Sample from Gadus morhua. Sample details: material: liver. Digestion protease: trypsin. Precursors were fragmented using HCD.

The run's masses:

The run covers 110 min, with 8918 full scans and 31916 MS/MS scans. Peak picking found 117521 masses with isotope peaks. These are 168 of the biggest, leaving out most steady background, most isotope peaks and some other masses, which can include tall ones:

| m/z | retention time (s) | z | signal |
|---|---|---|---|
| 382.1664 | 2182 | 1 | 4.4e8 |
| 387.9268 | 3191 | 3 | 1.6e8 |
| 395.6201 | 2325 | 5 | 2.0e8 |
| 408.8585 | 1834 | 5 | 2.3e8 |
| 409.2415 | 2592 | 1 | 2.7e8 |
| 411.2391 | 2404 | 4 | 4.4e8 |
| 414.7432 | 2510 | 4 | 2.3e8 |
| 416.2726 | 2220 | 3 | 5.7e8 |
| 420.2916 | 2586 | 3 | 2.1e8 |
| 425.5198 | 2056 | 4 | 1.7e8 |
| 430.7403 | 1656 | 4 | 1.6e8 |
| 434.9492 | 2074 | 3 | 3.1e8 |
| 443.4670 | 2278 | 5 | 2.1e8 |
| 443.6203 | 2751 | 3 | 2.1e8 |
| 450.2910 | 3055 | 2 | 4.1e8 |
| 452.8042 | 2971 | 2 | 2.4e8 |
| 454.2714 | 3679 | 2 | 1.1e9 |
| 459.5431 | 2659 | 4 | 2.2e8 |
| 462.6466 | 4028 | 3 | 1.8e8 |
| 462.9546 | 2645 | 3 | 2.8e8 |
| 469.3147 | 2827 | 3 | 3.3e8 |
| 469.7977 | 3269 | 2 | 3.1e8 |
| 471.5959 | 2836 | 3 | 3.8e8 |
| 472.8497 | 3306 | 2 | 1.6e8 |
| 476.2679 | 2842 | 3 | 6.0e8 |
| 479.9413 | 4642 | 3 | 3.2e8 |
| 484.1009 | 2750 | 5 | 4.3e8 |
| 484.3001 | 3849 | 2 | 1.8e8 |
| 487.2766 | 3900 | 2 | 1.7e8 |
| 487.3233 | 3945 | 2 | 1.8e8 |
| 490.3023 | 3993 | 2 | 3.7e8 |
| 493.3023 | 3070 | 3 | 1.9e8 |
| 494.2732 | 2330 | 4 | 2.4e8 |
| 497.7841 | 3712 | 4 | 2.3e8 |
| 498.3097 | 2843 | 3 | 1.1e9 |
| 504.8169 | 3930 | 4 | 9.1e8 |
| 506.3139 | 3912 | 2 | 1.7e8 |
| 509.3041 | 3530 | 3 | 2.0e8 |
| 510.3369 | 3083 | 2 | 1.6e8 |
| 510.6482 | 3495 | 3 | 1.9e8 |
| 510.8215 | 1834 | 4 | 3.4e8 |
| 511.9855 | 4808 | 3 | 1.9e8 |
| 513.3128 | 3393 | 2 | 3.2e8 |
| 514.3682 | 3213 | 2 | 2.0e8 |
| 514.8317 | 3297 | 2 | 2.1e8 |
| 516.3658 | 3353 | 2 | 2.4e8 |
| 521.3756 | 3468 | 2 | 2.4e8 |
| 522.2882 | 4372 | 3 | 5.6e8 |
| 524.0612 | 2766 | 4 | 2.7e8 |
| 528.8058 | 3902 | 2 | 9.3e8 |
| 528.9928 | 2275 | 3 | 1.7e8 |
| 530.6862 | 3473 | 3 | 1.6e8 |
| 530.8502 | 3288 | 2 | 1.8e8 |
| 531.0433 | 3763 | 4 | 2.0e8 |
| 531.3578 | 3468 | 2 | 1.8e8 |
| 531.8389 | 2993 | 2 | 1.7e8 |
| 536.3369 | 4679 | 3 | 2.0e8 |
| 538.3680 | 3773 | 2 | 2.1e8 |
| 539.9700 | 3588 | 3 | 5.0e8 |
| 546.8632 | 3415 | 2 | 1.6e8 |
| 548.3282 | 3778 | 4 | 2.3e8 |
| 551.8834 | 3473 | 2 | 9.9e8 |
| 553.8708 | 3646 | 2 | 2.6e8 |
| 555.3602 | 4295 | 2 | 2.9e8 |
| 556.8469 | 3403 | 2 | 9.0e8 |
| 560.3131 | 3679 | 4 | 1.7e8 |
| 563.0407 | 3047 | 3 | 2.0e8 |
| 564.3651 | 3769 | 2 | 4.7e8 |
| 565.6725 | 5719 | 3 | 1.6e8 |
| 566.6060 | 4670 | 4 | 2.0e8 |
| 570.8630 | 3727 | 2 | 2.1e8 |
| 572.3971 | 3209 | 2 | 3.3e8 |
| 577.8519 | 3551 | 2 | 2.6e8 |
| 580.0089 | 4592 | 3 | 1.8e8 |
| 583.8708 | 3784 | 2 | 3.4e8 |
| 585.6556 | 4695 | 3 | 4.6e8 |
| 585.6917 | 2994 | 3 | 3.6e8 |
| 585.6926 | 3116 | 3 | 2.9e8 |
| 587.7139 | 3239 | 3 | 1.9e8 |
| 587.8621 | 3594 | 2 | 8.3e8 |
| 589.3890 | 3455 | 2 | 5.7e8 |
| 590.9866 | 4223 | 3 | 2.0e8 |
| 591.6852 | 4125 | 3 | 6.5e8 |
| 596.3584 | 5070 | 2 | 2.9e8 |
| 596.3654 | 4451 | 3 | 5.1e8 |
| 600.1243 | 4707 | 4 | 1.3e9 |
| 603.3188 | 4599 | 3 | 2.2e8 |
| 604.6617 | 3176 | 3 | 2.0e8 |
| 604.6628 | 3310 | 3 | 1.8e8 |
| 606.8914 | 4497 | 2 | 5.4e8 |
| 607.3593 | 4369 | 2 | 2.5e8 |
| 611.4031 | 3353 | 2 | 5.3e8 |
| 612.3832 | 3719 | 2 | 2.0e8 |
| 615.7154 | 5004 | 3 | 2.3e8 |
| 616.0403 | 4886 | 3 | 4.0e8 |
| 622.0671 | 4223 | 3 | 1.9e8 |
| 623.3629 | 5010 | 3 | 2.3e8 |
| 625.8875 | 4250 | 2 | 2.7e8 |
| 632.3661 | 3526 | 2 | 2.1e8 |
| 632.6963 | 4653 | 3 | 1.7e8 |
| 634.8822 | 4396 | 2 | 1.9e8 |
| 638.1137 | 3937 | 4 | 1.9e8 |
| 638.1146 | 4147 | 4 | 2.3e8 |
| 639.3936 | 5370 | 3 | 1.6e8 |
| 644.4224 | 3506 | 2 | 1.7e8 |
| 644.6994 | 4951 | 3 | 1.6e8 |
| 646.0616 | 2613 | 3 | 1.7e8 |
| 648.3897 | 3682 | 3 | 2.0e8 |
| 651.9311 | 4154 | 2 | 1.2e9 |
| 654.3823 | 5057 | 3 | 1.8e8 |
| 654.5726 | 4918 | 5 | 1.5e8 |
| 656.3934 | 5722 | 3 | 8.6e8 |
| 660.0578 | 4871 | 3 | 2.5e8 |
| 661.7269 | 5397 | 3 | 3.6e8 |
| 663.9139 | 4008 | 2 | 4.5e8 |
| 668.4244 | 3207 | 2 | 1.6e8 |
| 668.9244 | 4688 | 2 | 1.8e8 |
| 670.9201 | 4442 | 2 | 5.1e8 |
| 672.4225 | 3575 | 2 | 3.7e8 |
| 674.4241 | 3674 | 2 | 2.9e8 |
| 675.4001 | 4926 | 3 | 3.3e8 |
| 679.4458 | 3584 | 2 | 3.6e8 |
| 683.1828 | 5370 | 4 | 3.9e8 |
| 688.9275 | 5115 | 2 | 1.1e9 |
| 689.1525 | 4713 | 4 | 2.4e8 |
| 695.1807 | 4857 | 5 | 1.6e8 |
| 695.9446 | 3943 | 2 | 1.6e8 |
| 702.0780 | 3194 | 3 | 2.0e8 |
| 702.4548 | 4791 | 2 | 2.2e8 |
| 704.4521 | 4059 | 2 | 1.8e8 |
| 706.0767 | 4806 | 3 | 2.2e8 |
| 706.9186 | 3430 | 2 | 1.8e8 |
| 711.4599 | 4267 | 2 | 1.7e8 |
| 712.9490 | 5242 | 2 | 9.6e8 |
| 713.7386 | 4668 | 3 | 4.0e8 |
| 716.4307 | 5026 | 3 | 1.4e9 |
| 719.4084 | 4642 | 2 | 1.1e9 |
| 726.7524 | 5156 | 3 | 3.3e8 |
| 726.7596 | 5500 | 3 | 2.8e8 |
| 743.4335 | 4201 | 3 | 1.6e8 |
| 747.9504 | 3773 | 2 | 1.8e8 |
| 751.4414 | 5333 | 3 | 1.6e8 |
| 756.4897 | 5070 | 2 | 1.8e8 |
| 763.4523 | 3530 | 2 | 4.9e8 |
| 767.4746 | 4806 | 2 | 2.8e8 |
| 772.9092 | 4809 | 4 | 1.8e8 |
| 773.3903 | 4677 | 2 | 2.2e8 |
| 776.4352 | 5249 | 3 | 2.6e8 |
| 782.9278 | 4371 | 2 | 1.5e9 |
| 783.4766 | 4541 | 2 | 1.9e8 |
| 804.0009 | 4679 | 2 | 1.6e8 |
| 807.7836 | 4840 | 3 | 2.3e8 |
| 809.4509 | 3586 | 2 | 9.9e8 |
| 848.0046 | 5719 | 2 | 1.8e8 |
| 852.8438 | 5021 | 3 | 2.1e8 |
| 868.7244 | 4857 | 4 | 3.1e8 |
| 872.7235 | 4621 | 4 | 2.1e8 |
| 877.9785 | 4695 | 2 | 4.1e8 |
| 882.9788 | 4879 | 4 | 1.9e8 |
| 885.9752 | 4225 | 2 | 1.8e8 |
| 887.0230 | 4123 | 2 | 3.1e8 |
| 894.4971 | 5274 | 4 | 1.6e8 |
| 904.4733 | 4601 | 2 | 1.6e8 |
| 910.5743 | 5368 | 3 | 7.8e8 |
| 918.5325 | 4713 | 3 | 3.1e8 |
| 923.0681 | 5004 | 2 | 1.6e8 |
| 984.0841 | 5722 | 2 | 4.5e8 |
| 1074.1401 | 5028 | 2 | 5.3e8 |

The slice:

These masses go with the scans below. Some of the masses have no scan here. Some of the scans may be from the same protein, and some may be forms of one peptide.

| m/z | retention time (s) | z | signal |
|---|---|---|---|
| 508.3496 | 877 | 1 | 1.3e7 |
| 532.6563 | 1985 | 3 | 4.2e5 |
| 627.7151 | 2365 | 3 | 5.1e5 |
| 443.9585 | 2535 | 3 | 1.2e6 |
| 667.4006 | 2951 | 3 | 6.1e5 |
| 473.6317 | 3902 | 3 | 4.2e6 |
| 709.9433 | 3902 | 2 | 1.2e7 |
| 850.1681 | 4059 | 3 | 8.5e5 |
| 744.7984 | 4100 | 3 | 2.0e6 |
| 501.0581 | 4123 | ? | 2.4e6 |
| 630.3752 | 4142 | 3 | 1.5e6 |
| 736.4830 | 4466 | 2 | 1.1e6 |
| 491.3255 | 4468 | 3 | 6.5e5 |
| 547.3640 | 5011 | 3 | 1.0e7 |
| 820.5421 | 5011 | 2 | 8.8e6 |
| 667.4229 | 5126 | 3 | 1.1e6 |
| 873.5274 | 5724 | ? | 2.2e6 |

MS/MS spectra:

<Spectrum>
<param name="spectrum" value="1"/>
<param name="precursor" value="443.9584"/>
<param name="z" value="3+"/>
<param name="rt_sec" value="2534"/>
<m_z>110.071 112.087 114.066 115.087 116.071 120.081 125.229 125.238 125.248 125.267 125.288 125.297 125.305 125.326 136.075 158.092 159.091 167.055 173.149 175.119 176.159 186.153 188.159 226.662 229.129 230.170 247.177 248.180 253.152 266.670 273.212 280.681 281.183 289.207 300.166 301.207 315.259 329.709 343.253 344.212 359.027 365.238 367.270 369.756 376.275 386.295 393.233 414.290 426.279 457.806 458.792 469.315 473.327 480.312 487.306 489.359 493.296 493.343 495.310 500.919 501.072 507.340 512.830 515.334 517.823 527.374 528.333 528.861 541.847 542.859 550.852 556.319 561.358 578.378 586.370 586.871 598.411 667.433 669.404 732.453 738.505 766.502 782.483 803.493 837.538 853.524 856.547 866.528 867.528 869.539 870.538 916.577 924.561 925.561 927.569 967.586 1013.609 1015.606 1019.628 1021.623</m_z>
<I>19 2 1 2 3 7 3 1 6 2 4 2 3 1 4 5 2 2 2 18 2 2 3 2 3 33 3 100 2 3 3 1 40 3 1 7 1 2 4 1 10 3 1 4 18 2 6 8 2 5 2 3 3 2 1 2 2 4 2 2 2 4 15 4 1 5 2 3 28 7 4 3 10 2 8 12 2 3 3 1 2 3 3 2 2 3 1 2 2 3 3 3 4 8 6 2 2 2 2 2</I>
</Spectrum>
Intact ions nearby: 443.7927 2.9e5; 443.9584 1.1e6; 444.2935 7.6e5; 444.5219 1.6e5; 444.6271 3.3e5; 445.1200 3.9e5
Possible peptides:
1. [TMT6plex]-ALLAEAK[TMT6plex]R (0.90)
Labelled peaks: y1 175.119, y4 732.453, y5 803.493, y6 916.577, y6++ 458.792, y7++ 515.334, b1 301.207, b2 414.290, b3 527.374, b4 598.411, b7++ 578.378, y1-NH3 158.092, a1 273.212, a2 386.295, imm(R-NH3) 112.087, intact tag 230.170

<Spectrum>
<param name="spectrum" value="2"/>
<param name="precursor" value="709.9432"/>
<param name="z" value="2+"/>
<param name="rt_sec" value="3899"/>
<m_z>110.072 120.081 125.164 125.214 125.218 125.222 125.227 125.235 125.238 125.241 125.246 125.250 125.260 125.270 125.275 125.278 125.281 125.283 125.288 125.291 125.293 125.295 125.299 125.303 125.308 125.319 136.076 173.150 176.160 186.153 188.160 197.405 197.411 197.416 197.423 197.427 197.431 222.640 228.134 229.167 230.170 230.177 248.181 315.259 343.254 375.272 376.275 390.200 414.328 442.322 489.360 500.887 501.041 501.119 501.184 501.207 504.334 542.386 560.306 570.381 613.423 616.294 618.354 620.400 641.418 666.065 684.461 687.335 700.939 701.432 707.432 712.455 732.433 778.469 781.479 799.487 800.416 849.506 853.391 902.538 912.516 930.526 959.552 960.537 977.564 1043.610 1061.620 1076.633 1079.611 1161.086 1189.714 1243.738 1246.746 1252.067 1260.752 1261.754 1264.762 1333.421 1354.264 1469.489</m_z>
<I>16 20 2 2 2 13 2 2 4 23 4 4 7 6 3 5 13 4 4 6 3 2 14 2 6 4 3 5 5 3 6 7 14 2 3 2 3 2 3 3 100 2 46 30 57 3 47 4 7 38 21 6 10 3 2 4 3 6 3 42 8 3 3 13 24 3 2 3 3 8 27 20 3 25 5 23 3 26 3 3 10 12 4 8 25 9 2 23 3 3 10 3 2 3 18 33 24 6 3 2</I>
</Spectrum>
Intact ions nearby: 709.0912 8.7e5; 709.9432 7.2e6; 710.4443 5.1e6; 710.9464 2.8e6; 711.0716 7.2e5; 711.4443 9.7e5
Possible peptides:
1. [TMT6plex]-LVQAASMLK[TMT6plex] (0.99)
Labelled peaks: y1 376.275, y2 489.360, y3 620.400, y4 707.432, y5 778.469, y6 849.506, y7 977.564, y8 1076.633, b1 343.254, b2 442.322, b3 570.381, b4 641.418, b5 712.455, b6 799.487, b7 930.526, b8 1043.610, y7-H2O 959.552, y7-NH3 960.537, b6-H2O 781.479, b7-H2O 912.516, a1 315.259, a2 414.328, a3 542.386, a4 613.423, a5 684.461, a7 902.538, precursor-H2O++ 700.939, precursor-NH3++ 701.432, VQ internal 228.134, intact tag 230.170

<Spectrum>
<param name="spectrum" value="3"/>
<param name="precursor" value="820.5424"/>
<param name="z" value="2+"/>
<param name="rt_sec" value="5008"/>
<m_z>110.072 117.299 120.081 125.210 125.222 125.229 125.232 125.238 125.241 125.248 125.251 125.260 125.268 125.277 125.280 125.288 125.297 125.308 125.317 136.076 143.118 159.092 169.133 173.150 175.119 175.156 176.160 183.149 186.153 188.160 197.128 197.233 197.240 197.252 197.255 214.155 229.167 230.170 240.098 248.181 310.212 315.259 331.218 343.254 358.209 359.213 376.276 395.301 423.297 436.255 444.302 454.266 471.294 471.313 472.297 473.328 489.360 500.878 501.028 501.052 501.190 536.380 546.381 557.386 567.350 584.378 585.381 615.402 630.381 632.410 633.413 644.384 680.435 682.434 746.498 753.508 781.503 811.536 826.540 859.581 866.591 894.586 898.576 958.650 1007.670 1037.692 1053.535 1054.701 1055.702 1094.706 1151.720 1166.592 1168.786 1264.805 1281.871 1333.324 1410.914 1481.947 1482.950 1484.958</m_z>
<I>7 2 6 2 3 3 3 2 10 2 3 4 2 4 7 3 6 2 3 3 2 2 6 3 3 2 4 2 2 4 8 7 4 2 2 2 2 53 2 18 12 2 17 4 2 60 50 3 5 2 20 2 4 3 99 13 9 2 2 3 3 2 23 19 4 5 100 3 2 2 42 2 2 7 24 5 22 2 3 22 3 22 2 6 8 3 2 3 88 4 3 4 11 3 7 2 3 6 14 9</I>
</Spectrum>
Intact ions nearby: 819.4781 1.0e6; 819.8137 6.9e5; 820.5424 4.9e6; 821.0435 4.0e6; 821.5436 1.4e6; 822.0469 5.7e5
Possible peptides:
1. [TMT6plex]-ELLPVLISGIK[TMT6plex] (0.99)
Labelled peaks: y1 376.276, y2 489.360, y3 546.381, y4 633.413, y5 746.498, y6 859.581, y7 958.650, y8 1055.702, y9 1168.786, y10 1281.871, b1 359.213, b2 472.297, b3 585.381, b4 682.434, b5 781.503, b6 894.586, b7 1007.670, b8 1094.706, b9 1151.720, b10 1264.805, y4-H2O 615.402, y7-NH3++ 471.313, y8-H2O 1037.692, a1 331.218, a2 444.302, a3 557.386, a5 753.508, a6 866.591, precursor-H2O++ 811.536, PV-CO internal 169.133, PV internal 197.128, LPV internal 310.212, LLPV internal 423.297, PVLISG internal 567.350, intact tag 230.170

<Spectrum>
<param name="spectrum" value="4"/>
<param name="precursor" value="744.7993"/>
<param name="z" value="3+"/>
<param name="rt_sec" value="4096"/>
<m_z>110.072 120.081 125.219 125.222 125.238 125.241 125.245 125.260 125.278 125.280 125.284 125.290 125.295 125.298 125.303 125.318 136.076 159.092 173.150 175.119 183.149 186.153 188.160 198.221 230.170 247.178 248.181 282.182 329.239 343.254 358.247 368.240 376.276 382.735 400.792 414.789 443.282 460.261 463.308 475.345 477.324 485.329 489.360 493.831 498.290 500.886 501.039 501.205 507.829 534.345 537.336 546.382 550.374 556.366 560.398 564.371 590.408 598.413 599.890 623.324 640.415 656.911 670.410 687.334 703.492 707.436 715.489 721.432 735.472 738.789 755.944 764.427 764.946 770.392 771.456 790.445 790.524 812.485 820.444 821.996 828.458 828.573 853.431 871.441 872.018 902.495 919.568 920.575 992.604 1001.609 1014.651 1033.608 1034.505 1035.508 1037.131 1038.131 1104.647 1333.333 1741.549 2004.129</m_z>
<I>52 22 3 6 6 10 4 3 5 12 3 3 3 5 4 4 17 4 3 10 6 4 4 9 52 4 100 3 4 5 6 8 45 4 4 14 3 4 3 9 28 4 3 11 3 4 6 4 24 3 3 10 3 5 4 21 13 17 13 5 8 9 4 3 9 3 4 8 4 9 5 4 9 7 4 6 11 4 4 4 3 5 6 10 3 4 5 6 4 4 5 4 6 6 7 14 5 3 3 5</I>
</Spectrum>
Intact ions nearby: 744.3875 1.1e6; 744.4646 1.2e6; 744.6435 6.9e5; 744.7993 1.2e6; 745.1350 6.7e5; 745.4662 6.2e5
Possible peptides:
1. [TMT6plex]-K[TMT6plex]QLWLANESLITK[TMT6plex] at M+1 (0.99)
Labelled peaks: y1 376.276, y2 477.324, y3 590.408, y4 703.492, y5 790.524, y6 919.568, y7 1033.608, y8 1104.647, b2 715.489, b2++ 358.247, b3 828.573, b3++ 414.789, b4 1014.651, b4++ 507.829, b5++ 564.371, b6++ 599.890, b7++ 656.911, b8++ 721.432, b9++ 764.946, b9-H2O++ 755.944, b10-H2O++ 812.485, precursor-NH3+++ 738.789, imm(W) 159.092, intact tag 230.170, y6 M+1 920.575

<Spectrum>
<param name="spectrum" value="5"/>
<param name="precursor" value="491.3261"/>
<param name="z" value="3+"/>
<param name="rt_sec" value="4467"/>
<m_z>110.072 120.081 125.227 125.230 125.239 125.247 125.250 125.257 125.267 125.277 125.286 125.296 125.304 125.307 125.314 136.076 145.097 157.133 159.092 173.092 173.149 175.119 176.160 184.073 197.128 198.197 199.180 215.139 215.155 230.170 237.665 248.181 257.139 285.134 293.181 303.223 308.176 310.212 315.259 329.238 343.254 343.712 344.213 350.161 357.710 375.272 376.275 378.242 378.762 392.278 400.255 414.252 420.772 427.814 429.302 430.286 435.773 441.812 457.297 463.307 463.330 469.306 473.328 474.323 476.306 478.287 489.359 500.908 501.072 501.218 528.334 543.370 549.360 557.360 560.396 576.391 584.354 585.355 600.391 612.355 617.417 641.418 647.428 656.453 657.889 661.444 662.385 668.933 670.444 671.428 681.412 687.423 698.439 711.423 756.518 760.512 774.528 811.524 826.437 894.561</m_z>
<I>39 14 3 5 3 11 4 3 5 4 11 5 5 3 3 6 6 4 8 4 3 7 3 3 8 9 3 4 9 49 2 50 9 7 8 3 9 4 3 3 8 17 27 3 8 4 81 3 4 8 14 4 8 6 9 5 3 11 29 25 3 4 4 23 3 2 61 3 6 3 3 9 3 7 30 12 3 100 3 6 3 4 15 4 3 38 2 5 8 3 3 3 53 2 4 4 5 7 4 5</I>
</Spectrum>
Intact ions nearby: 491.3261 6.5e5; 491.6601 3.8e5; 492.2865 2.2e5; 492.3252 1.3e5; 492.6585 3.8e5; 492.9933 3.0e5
Possible peptides:
1. [TMT6plex]-NIQLLTALK[TMT6plex] (0.99)
Labelled peaks: y1 376.275, y2 489.359, y3 560.396, y4 661.444, y5 774.528, b1 344.213, b2 457.297, b3 585.355, b4 698.439, b5 811.524, y3-NH3 543.370, y5-H2O 756.518, y5-H2O++ 378.762, b4-NH3 681.412, b6-H2O 894.561, a2 429.302, a3 557.360, a4 670.444, TA-CO internal 145.097, TA internal 173.092, LT-H2O internal 197.128, LT internal 215.139, intact tag 230.170

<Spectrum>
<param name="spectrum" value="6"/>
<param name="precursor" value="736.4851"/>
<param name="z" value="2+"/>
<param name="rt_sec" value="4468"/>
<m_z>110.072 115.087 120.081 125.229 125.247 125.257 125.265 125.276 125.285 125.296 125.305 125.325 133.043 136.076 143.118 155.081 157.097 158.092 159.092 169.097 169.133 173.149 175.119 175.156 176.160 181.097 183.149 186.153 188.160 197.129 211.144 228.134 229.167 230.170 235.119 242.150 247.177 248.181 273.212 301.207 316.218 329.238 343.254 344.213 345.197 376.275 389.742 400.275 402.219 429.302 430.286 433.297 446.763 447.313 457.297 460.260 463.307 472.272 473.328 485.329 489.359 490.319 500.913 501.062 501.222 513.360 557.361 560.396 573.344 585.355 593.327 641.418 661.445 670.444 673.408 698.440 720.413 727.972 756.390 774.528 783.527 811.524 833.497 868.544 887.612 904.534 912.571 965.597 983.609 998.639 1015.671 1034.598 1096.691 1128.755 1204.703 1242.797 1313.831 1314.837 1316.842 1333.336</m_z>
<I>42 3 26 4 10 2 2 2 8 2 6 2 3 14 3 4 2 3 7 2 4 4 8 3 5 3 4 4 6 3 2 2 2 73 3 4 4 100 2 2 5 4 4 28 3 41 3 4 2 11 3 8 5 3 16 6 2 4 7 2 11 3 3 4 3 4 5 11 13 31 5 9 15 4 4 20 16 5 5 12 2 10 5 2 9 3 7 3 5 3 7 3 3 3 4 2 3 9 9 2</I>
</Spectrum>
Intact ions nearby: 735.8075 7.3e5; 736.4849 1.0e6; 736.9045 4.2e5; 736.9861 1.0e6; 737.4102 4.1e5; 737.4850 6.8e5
The same neutral mass as scan 5, in a different charge state and at about the same time. Shared peaks include scan 5's b3, b4, b5, y1, y2, y3, y4 and y5.
Possible peptides:
1. [TMT6plex]-NIQLLTALK[TMT6plex] (0.99)
Labelled peaks: y1 376.275, y2 489.359, y3 560.396, y4 661.445, y5 774.528, y6 887.612, y7 1015.671, y8 1128.755, b1 344.213, b2 457.297, b3 585.355, b4 698.440, b5 811.524, b6 912.571, b7 983.609, b8 1096.691, y7-NH3 998.639, b7-H2O 965.597, a1 316.218, a2 429.302, a3 557.361, a4 670.444, a5 783.527, precursor-NH3++ 727.972, intact tag 230.170

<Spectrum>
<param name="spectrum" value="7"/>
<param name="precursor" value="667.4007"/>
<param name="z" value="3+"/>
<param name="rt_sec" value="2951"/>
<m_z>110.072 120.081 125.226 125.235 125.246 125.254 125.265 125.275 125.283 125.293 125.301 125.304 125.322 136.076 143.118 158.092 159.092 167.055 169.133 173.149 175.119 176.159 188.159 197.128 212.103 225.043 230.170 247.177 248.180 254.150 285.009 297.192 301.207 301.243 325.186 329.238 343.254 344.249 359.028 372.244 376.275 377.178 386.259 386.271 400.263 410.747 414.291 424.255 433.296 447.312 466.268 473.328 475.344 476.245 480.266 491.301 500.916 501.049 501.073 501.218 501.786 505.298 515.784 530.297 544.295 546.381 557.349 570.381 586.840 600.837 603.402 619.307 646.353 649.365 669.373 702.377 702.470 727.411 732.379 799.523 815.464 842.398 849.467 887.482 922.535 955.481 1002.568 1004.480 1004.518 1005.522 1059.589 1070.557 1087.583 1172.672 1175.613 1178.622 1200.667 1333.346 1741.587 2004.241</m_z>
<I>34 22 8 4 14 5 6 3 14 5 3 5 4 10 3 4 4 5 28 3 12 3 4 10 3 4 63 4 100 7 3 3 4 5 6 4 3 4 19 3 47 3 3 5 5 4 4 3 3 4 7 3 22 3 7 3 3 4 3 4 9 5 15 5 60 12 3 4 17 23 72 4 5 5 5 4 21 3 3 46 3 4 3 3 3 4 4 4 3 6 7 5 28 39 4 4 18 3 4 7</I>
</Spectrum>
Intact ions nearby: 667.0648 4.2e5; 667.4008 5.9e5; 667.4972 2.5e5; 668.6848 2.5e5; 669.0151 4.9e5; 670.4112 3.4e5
Possible peptides:
1. [TMT6plex]-RPQFNSAGLPVGAVK[TMT6plex] at M+1 (0.99)
Labelled peaks: y1 376.275, y2 475.344, y3 546.381, y4 603.402, y5 702.470, y6 799.523, y6++ 400.263, b1 386.271, b6++ 480.266, b7++ 515.784, b8 1087.583, b8++ 544.295, b9 1200.667, b9++ 600.837, b10++ 649.365, b12++ 727.411, b3-H2O++ 297.192, b8-NH3 1070.557, a8 1059.589, a9 1172.672, PVG internal 254.150, PVGA internal 325.186, PVGAV internal 424.255, imm(F) 120.081, intact tag 230.170

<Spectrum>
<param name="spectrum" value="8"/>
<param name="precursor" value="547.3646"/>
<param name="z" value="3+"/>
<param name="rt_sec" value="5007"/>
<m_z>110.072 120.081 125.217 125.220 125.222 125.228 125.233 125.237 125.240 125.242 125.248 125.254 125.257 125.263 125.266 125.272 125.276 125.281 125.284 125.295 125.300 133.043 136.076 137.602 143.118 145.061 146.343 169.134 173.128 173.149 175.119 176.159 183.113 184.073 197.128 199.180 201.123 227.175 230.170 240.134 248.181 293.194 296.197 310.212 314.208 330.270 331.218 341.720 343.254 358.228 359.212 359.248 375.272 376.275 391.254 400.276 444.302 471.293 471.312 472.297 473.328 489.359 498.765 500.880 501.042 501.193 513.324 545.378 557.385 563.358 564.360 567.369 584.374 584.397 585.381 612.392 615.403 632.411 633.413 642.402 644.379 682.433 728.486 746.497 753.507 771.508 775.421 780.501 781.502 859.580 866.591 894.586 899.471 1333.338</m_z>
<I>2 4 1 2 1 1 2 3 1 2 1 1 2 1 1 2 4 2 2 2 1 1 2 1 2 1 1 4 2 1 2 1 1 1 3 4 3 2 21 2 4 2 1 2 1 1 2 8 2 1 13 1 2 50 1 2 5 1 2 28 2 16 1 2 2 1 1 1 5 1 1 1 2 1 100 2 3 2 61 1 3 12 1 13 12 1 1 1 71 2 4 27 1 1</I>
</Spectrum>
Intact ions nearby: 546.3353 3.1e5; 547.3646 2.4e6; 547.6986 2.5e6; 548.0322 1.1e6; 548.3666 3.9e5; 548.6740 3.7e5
The same neutral mass as scan 3, in a different charge state and at about the same time. The peaks in common include scan 3's b4, b5, b6, y1, y2, y4, y5 and y6.
Possible peptides:
1. [TMT6plex]-ELLPVLISGIK[TMT6plex] (0.99)
Labelled peaks: y1 376.275, y2 489.359, y4 633.413, y5 746.497, y6 859.580, b1 359.212, b2 472.297, b3 585.381, b4 682.433, b5 781.502, b6 894.586, y1-NH3 359.248, y4-H2O 615.403, y5-H2O 728.486, y7-NH3++ 471.312, b3-H2O 567.369, a1 331.218, a2 444.302, a3 557.385, a5 753.507, a6 866.591, SG internal 145.061, PV-CO internal 169.134, IS-CO internal 173.128, IS-H2O internal 183.113, PV internal 197.128, LL-CO internal 199.180, IS internal 201.123, LL internal 227.175, LIS-H2O internal 296.197, LPV internal 310.212, LIS internal 314.208, intact tag 230.170

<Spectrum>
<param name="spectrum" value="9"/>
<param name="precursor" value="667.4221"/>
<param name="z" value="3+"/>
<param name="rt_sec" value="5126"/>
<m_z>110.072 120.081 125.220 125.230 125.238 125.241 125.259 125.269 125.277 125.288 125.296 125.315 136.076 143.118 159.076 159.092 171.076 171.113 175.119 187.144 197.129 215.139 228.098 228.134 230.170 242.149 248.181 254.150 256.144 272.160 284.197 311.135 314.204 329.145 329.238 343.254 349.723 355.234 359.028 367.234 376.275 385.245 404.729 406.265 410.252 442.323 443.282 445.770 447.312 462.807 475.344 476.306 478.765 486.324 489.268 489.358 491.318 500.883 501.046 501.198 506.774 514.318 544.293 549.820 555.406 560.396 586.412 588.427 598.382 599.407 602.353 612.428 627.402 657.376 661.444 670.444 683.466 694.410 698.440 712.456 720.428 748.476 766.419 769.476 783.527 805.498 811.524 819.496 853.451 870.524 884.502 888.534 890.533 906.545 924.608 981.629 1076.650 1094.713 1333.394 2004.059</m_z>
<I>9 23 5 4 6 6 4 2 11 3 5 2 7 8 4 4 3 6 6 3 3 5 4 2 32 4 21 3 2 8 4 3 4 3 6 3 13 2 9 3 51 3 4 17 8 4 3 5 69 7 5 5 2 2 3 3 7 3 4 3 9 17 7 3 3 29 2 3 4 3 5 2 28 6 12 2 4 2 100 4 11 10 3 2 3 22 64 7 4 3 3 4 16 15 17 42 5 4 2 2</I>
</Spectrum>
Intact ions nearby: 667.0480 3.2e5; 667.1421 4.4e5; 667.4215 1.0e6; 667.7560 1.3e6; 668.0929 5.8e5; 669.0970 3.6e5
Possible peptides:
1. [TMT6plex]-VNALAILGITGSTLAK[TMT6plex] (0.99)
Labelled peaks: y1 376.275, y2 447.312, y3 560.396, y4 661.444, y5 748.476, y6 805.498, y7 906.545, y9 1076.650, b1 329.238, b2 443.282, b3 514.318, b4 627.402, b5 698.440, b6 811.524, b7 924.608, b8 981.629, b9 1094.713, y7-H2O 888.534, a3 486.324, a4 599.407, a5 670.444, a6 783.527, LG-CO internal 143.118, TG internal 159.076, LG internal 171.113, IT-CO internal 187.144, IT-H2O internal 197.129, IT internal 215.139, GIT-H2O internal 254.150, GIT internal 272.160, ILG internal 284.197, AILG internal 355.234, LGIT internal 385.245, intact tag 230.170

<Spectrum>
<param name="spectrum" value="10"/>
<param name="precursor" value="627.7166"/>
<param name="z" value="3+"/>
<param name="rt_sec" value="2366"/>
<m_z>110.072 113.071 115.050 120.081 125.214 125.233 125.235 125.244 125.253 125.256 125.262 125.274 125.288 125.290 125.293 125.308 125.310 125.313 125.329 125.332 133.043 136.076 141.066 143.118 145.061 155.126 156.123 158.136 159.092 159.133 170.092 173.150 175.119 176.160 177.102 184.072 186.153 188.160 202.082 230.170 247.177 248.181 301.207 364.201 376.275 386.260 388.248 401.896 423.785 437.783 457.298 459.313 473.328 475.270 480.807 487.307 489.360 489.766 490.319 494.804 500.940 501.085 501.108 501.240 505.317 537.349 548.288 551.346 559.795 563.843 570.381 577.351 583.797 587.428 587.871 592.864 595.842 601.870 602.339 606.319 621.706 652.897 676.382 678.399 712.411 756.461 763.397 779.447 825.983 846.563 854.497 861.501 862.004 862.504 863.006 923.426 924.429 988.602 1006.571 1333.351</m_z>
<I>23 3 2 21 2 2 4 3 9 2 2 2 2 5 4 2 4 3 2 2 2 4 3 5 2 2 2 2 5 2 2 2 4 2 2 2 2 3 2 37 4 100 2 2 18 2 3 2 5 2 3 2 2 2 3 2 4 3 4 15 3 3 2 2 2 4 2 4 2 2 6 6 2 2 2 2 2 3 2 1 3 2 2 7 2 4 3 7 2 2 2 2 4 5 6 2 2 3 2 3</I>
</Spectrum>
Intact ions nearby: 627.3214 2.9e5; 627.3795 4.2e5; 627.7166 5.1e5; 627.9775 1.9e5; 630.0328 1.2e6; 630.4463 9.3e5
Possible peptides:
1. [TMT6plex]-K[TMT6plex]MGVNLTTSNK[TMT6plex] at M+1 (0.99)
Labelled peaks: y1 376.275, y2 490.319, y3 577.351, y4 678.399, y5 779.447, y7 1006.571, b1 587.428, b3++ 388.248, b4++ 437.783, b5 988.602, b5++ 494.804, b6++ 551.346, b7++ 601.870, b7-H2O++ 592.864, precursor-NH3+++ 621.706, intact tag 230.170

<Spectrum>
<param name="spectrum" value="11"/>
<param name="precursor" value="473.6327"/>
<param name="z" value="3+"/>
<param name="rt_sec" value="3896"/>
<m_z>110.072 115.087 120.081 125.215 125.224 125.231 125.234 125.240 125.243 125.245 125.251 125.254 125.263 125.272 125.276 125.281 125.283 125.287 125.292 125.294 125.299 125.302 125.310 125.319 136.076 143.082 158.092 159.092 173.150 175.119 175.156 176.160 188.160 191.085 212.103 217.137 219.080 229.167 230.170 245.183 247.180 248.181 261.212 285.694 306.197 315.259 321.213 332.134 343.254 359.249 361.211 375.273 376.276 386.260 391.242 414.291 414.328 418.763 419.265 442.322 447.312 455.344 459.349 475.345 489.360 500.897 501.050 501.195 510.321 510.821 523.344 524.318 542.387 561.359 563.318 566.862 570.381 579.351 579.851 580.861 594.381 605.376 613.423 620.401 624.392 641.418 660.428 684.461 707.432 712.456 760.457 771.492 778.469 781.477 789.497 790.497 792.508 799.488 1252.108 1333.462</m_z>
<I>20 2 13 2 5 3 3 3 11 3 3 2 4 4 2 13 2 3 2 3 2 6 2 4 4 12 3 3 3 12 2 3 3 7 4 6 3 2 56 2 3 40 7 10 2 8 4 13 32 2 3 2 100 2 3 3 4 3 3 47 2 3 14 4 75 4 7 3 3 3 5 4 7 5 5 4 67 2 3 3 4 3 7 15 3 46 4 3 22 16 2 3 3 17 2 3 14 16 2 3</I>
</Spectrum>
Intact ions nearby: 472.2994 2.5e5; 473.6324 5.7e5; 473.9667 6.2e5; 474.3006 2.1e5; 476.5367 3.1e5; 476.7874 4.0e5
The same neutral mass as scan 2, in a different charge state and at about the same time. Shared peaks include that scan's b4, b5, b6, y1, y2, y3, y4 and y5.
Possible peptides:
1. [TMT6plex]-LVQAASMLK[TMT6plex] (0.99)
Labelled peaks: y1 376.276, y2 489.360, y2++ 245.183, y3 620.401, y4 707.432, y5 778.469, b1 343.254, b2 442.322, b3 570.381, b4 641.418, b5 712.456, b6 799.488, y1-NH3 359.249, y5-H2O 760.457, b4-NH3 624.392, b6-H2O 781.477, a1 315.259, a2 414.328, a3 542.387, a4 613.423, a5 684.461, a6 771.492, AA-CO internal 115.087, AA internal 143.082, SM-CO internal 191.085, SM internal 219.080, intact tag 230.170

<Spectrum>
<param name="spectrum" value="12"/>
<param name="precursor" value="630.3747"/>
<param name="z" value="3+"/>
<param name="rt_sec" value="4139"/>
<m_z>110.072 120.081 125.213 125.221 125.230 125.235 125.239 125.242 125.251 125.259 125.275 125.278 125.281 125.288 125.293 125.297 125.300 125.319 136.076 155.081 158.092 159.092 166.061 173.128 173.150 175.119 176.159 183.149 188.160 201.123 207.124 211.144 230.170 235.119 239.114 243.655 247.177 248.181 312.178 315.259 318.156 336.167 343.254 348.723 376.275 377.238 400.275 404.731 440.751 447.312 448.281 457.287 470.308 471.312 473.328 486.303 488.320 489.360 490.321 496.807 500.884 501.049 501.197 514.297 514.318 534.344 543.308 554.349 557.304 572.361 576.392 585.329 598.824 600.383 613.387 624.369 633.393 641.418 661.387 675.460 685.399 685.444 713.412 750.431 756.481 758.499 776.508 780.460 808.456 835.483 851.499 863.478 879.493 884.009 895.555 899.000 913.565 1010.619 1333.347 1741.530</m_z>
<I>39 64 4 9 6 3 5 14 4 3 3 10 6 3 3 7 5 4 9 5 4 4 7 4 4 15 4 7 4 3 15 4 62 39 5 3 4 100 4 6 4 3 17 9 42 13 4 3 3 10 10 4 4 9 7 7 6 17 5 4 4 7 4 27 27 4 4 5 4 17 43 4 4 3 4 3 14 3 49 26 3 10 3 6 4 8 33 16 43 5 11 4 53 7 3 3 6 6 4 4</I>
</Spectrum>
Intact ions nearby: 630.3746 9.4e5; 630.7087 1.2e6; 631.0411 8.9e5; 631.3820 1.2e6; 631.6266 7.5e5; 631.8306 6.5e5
Possible peptides:
1. [TMT6plex]-LGNFFAPHTVSLK[TMT6plex] (0.99)
Labelled peaks: y1 376.275, y2 489.360, y3 576.392, y4 675.460, y5 776.508, y6 913.565, y6++ 457.287, y7 1010.619, b1 343.254, b2 400.275, b3 514.318, b4 661.387, b5 808.456, b6 879.493, b8++ 557.304, y5-H2O 758.499, y6-H2O 895.555, y6-H2O++ 448.281, y7-H2O++ 496.807, b9-H2O++ 598.824, a1 315.259, a4 633.393, a5 780.460, a6 851.499, precursor-H2O+++ 624.369, TV-CO internal 173.128, TV internal 201.123, PH-CO internal 207.124, PH internal 235.119, HT internal 239.114, PHT-H2O internal 318.156, PHT internal 336.167, imm(H) 110.072, imm(F) 120.081, intact tag 230.170

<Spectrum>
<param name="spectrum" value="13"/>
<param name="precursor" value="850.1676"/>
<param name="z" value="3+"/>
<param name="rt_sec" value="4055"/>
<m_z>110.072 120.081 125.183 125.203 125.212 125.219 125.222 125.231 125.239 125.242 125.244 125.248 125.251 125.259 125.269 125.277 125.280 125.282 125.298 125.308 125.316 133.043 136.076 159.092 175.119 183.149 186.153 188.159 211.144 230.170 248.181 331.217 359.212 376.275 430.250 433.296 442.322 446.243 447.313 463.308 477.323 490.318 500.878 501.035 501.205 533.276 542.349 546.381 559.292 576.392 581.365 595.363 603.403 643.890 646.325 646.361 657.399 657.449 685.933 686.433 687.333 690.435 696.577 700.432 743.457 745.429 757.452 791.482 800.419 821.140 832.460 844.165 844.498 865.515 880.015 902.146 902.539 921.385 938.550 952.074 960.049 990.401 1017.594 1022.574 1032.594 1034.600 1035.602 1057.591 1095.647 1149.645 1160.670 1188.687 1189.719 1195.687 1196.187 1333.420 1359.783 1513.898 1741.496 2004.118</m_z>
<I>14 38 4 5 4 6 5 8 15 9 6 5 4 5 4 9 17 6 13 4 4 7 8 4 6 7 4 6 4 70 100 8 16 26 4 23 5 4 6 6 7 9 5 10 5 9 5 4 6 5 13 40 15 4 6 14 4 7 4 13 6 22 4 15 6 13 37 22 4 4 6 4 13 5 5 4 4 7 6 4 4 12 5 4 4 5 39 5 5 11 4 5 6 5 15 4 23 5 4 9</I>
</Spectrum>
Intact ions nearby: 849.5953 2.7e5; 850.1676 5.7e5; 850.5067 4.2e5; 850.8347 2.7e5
Possible peptides:
1. [TMT6plex]-ESSIVSK[TMT6plex]PINPFTSGLGK[TMT6plex] (0.99)
Labelled peaks: y1 376.275, y2 433.296, y3 546.381, y4 603.403, y5 690.435, y6 791.482, y7 938.550, y8 1035.602, y9 1149.645, y11 1359.783, y13++ 902.539, y14++ 952.074, y17++ 1095.647, b1 359.212, b2 446.243, b3 533.276, b4 646.361, b5 745.429, b6 832.460, b7 1189.719, b7++ 595.363, b8++ 643.890, b9++ 700.432, b10 1513.898, b10++ 757.452, y8-H2O 1017.594, a1 331.217, precursor-H2O+++ 844.165, precursor-NH3+++ 844.498, PI-CO internal 183.149, PI internal 211.144, SK[TMT6plex]P internal 542.349, IVSK[TMT6plex] internal 657.449, imm(F) 120.081, intact tag 230.170

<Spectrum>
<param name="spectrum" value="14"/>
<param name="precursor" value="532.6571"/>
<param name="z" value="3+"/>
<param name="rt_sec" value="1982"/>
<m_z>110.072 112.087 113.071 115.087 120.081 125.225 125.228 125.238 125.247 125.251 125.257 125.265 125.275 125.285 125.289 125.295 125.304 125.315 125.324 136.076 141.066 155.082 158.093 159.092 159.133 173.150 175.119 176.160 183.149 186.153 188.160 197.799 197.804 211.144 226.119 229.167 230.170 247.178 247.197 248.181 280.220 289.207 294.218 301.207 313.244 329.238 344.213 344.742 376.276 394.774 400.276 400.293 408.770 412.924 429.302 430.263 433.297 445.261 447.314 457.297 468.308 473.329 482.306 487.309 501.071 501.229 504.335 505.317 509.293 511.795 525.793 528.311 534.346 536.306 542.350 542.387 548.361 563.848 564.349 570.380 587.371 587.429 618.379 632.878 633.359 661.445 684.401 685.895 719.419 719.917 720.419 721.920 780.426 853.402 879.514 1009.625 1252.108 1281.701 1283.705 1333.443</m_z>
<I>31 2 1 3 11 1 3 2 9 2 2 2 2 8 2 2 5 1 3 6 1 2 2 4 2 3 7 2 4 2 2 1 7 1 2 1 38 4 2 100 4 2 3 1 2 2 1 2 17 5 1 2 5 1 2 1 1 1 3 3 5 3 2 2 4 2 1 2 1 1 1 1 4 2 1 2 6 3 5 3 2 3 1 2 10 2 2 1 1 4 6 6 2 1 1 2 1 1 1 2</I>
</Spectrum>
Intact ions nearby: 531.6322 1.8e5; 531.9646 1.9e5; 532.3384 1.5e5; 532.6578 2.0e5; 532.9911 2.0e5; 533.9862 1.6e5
Possible peptides:
1. [TMT6plex]-K[TMT6plex]TQFPC[Carbamidomethyl]K[TMT6plex] (0.90)
Labelled peaks: y1 376.276, y2 536.306, y3 633.359, y4 780.426, b1 587.429, b1++ 294.218, b2++ 344.742, b3++ 408.770, b4++ 482.306, imm(F) 120.081, intact tag 230.170

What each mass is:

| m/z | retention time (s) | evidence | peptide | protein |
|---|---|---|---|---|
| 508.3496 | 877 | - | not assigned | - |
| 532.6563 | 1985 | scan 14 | [TMT6plex]-K[TMT6plex]TQFPC[Carbamidomethyl]K[TMT6plex] | HEATR3 |
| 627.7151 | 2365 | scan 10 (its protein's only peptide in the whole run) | [TMT6plex]-K[TMT6plex]MGVNLTTSNK[TMT6plex] at M+1 | Pyrroline-5-carboxylate reductase (A0A8C5C0S0) (rests on one peptide) |
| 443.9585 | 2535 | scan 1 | [TMT6plex]-ALLAEAK[TMT6plex]R | VCL |
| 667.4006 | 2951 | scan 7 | [TMT6plex]-RPQFNSAGLPVGAVK[TMT6plex] at M+1 | HEATR3 |
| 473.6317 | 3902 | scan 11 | [TMT6plex]-LVQAASMLK[TMT6plex] | VCL |
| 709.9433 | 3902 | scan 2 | [TMT6plex]-LVQAASMLK[TMT6plex] | VCL |
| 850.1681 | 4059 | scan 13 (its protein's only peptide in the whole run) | [TMT6plex]-ESSIVSK[TMT6plex]PINPFTSGLGK[TMT6plex] | nosip (rests on one peptide) |
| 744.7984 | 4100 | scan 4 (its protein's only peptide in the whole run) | [TMT6plex]-K[TMT6plex]QLWLANESLITK[TMT6plex] at M+1 | iqgap1 (rests on one peptide) |
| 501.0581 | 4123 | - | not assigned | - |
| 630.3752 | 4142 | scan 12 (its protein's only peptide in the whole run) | [TMT6plex]-LGNFFAPHTVSLK[TMT6plex] | iqgap1 (rests on one peptide) |
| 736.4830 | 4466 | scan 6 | [TMT6plex]-NIQLLTALK[TMT6plex] | HEATR3 |
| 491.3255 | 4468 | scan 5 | [TMT6plex]-NIQLLTALK[TMT6plex] | HEATR3 |
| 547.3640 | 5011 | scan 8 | [TMT6plex]-ELLPVLISGIK[TMT6plex] | VCL |
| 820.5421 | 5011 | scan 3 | [TMT6plex]-ELLPVLISGIK[TMT6plex] | VCL |
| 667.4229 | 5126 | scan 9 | [TMT6plex]-VNALAILGITGSTLAK[TMT6plex] | HEATR3 |
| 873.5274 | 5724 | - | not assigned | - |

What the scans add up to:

- Scans 1, 2, 3, 8 and 11: 3 peptides of Vinculin (VCL, A0A8C5CMJ8). These scans cover residues 88-96, 200-210 and 410-417 of its 1096 residues.
- Scans 4 and 12: 2 peptides of IQ motif containing GTPase activating protein 1 (iqgap1, A0A8C4YZ97). These scans cover residues 86-98 and 741-753 of its 1655 residues.
- Scans 5, 6, 7, 9 and 14: 4 peptides of HEAT repeat containing 3 (HEATR3, A0A8C5CKD2). These scans cover residues 11-25, 443-449, 566-581 and 632-640 of its 686 residues.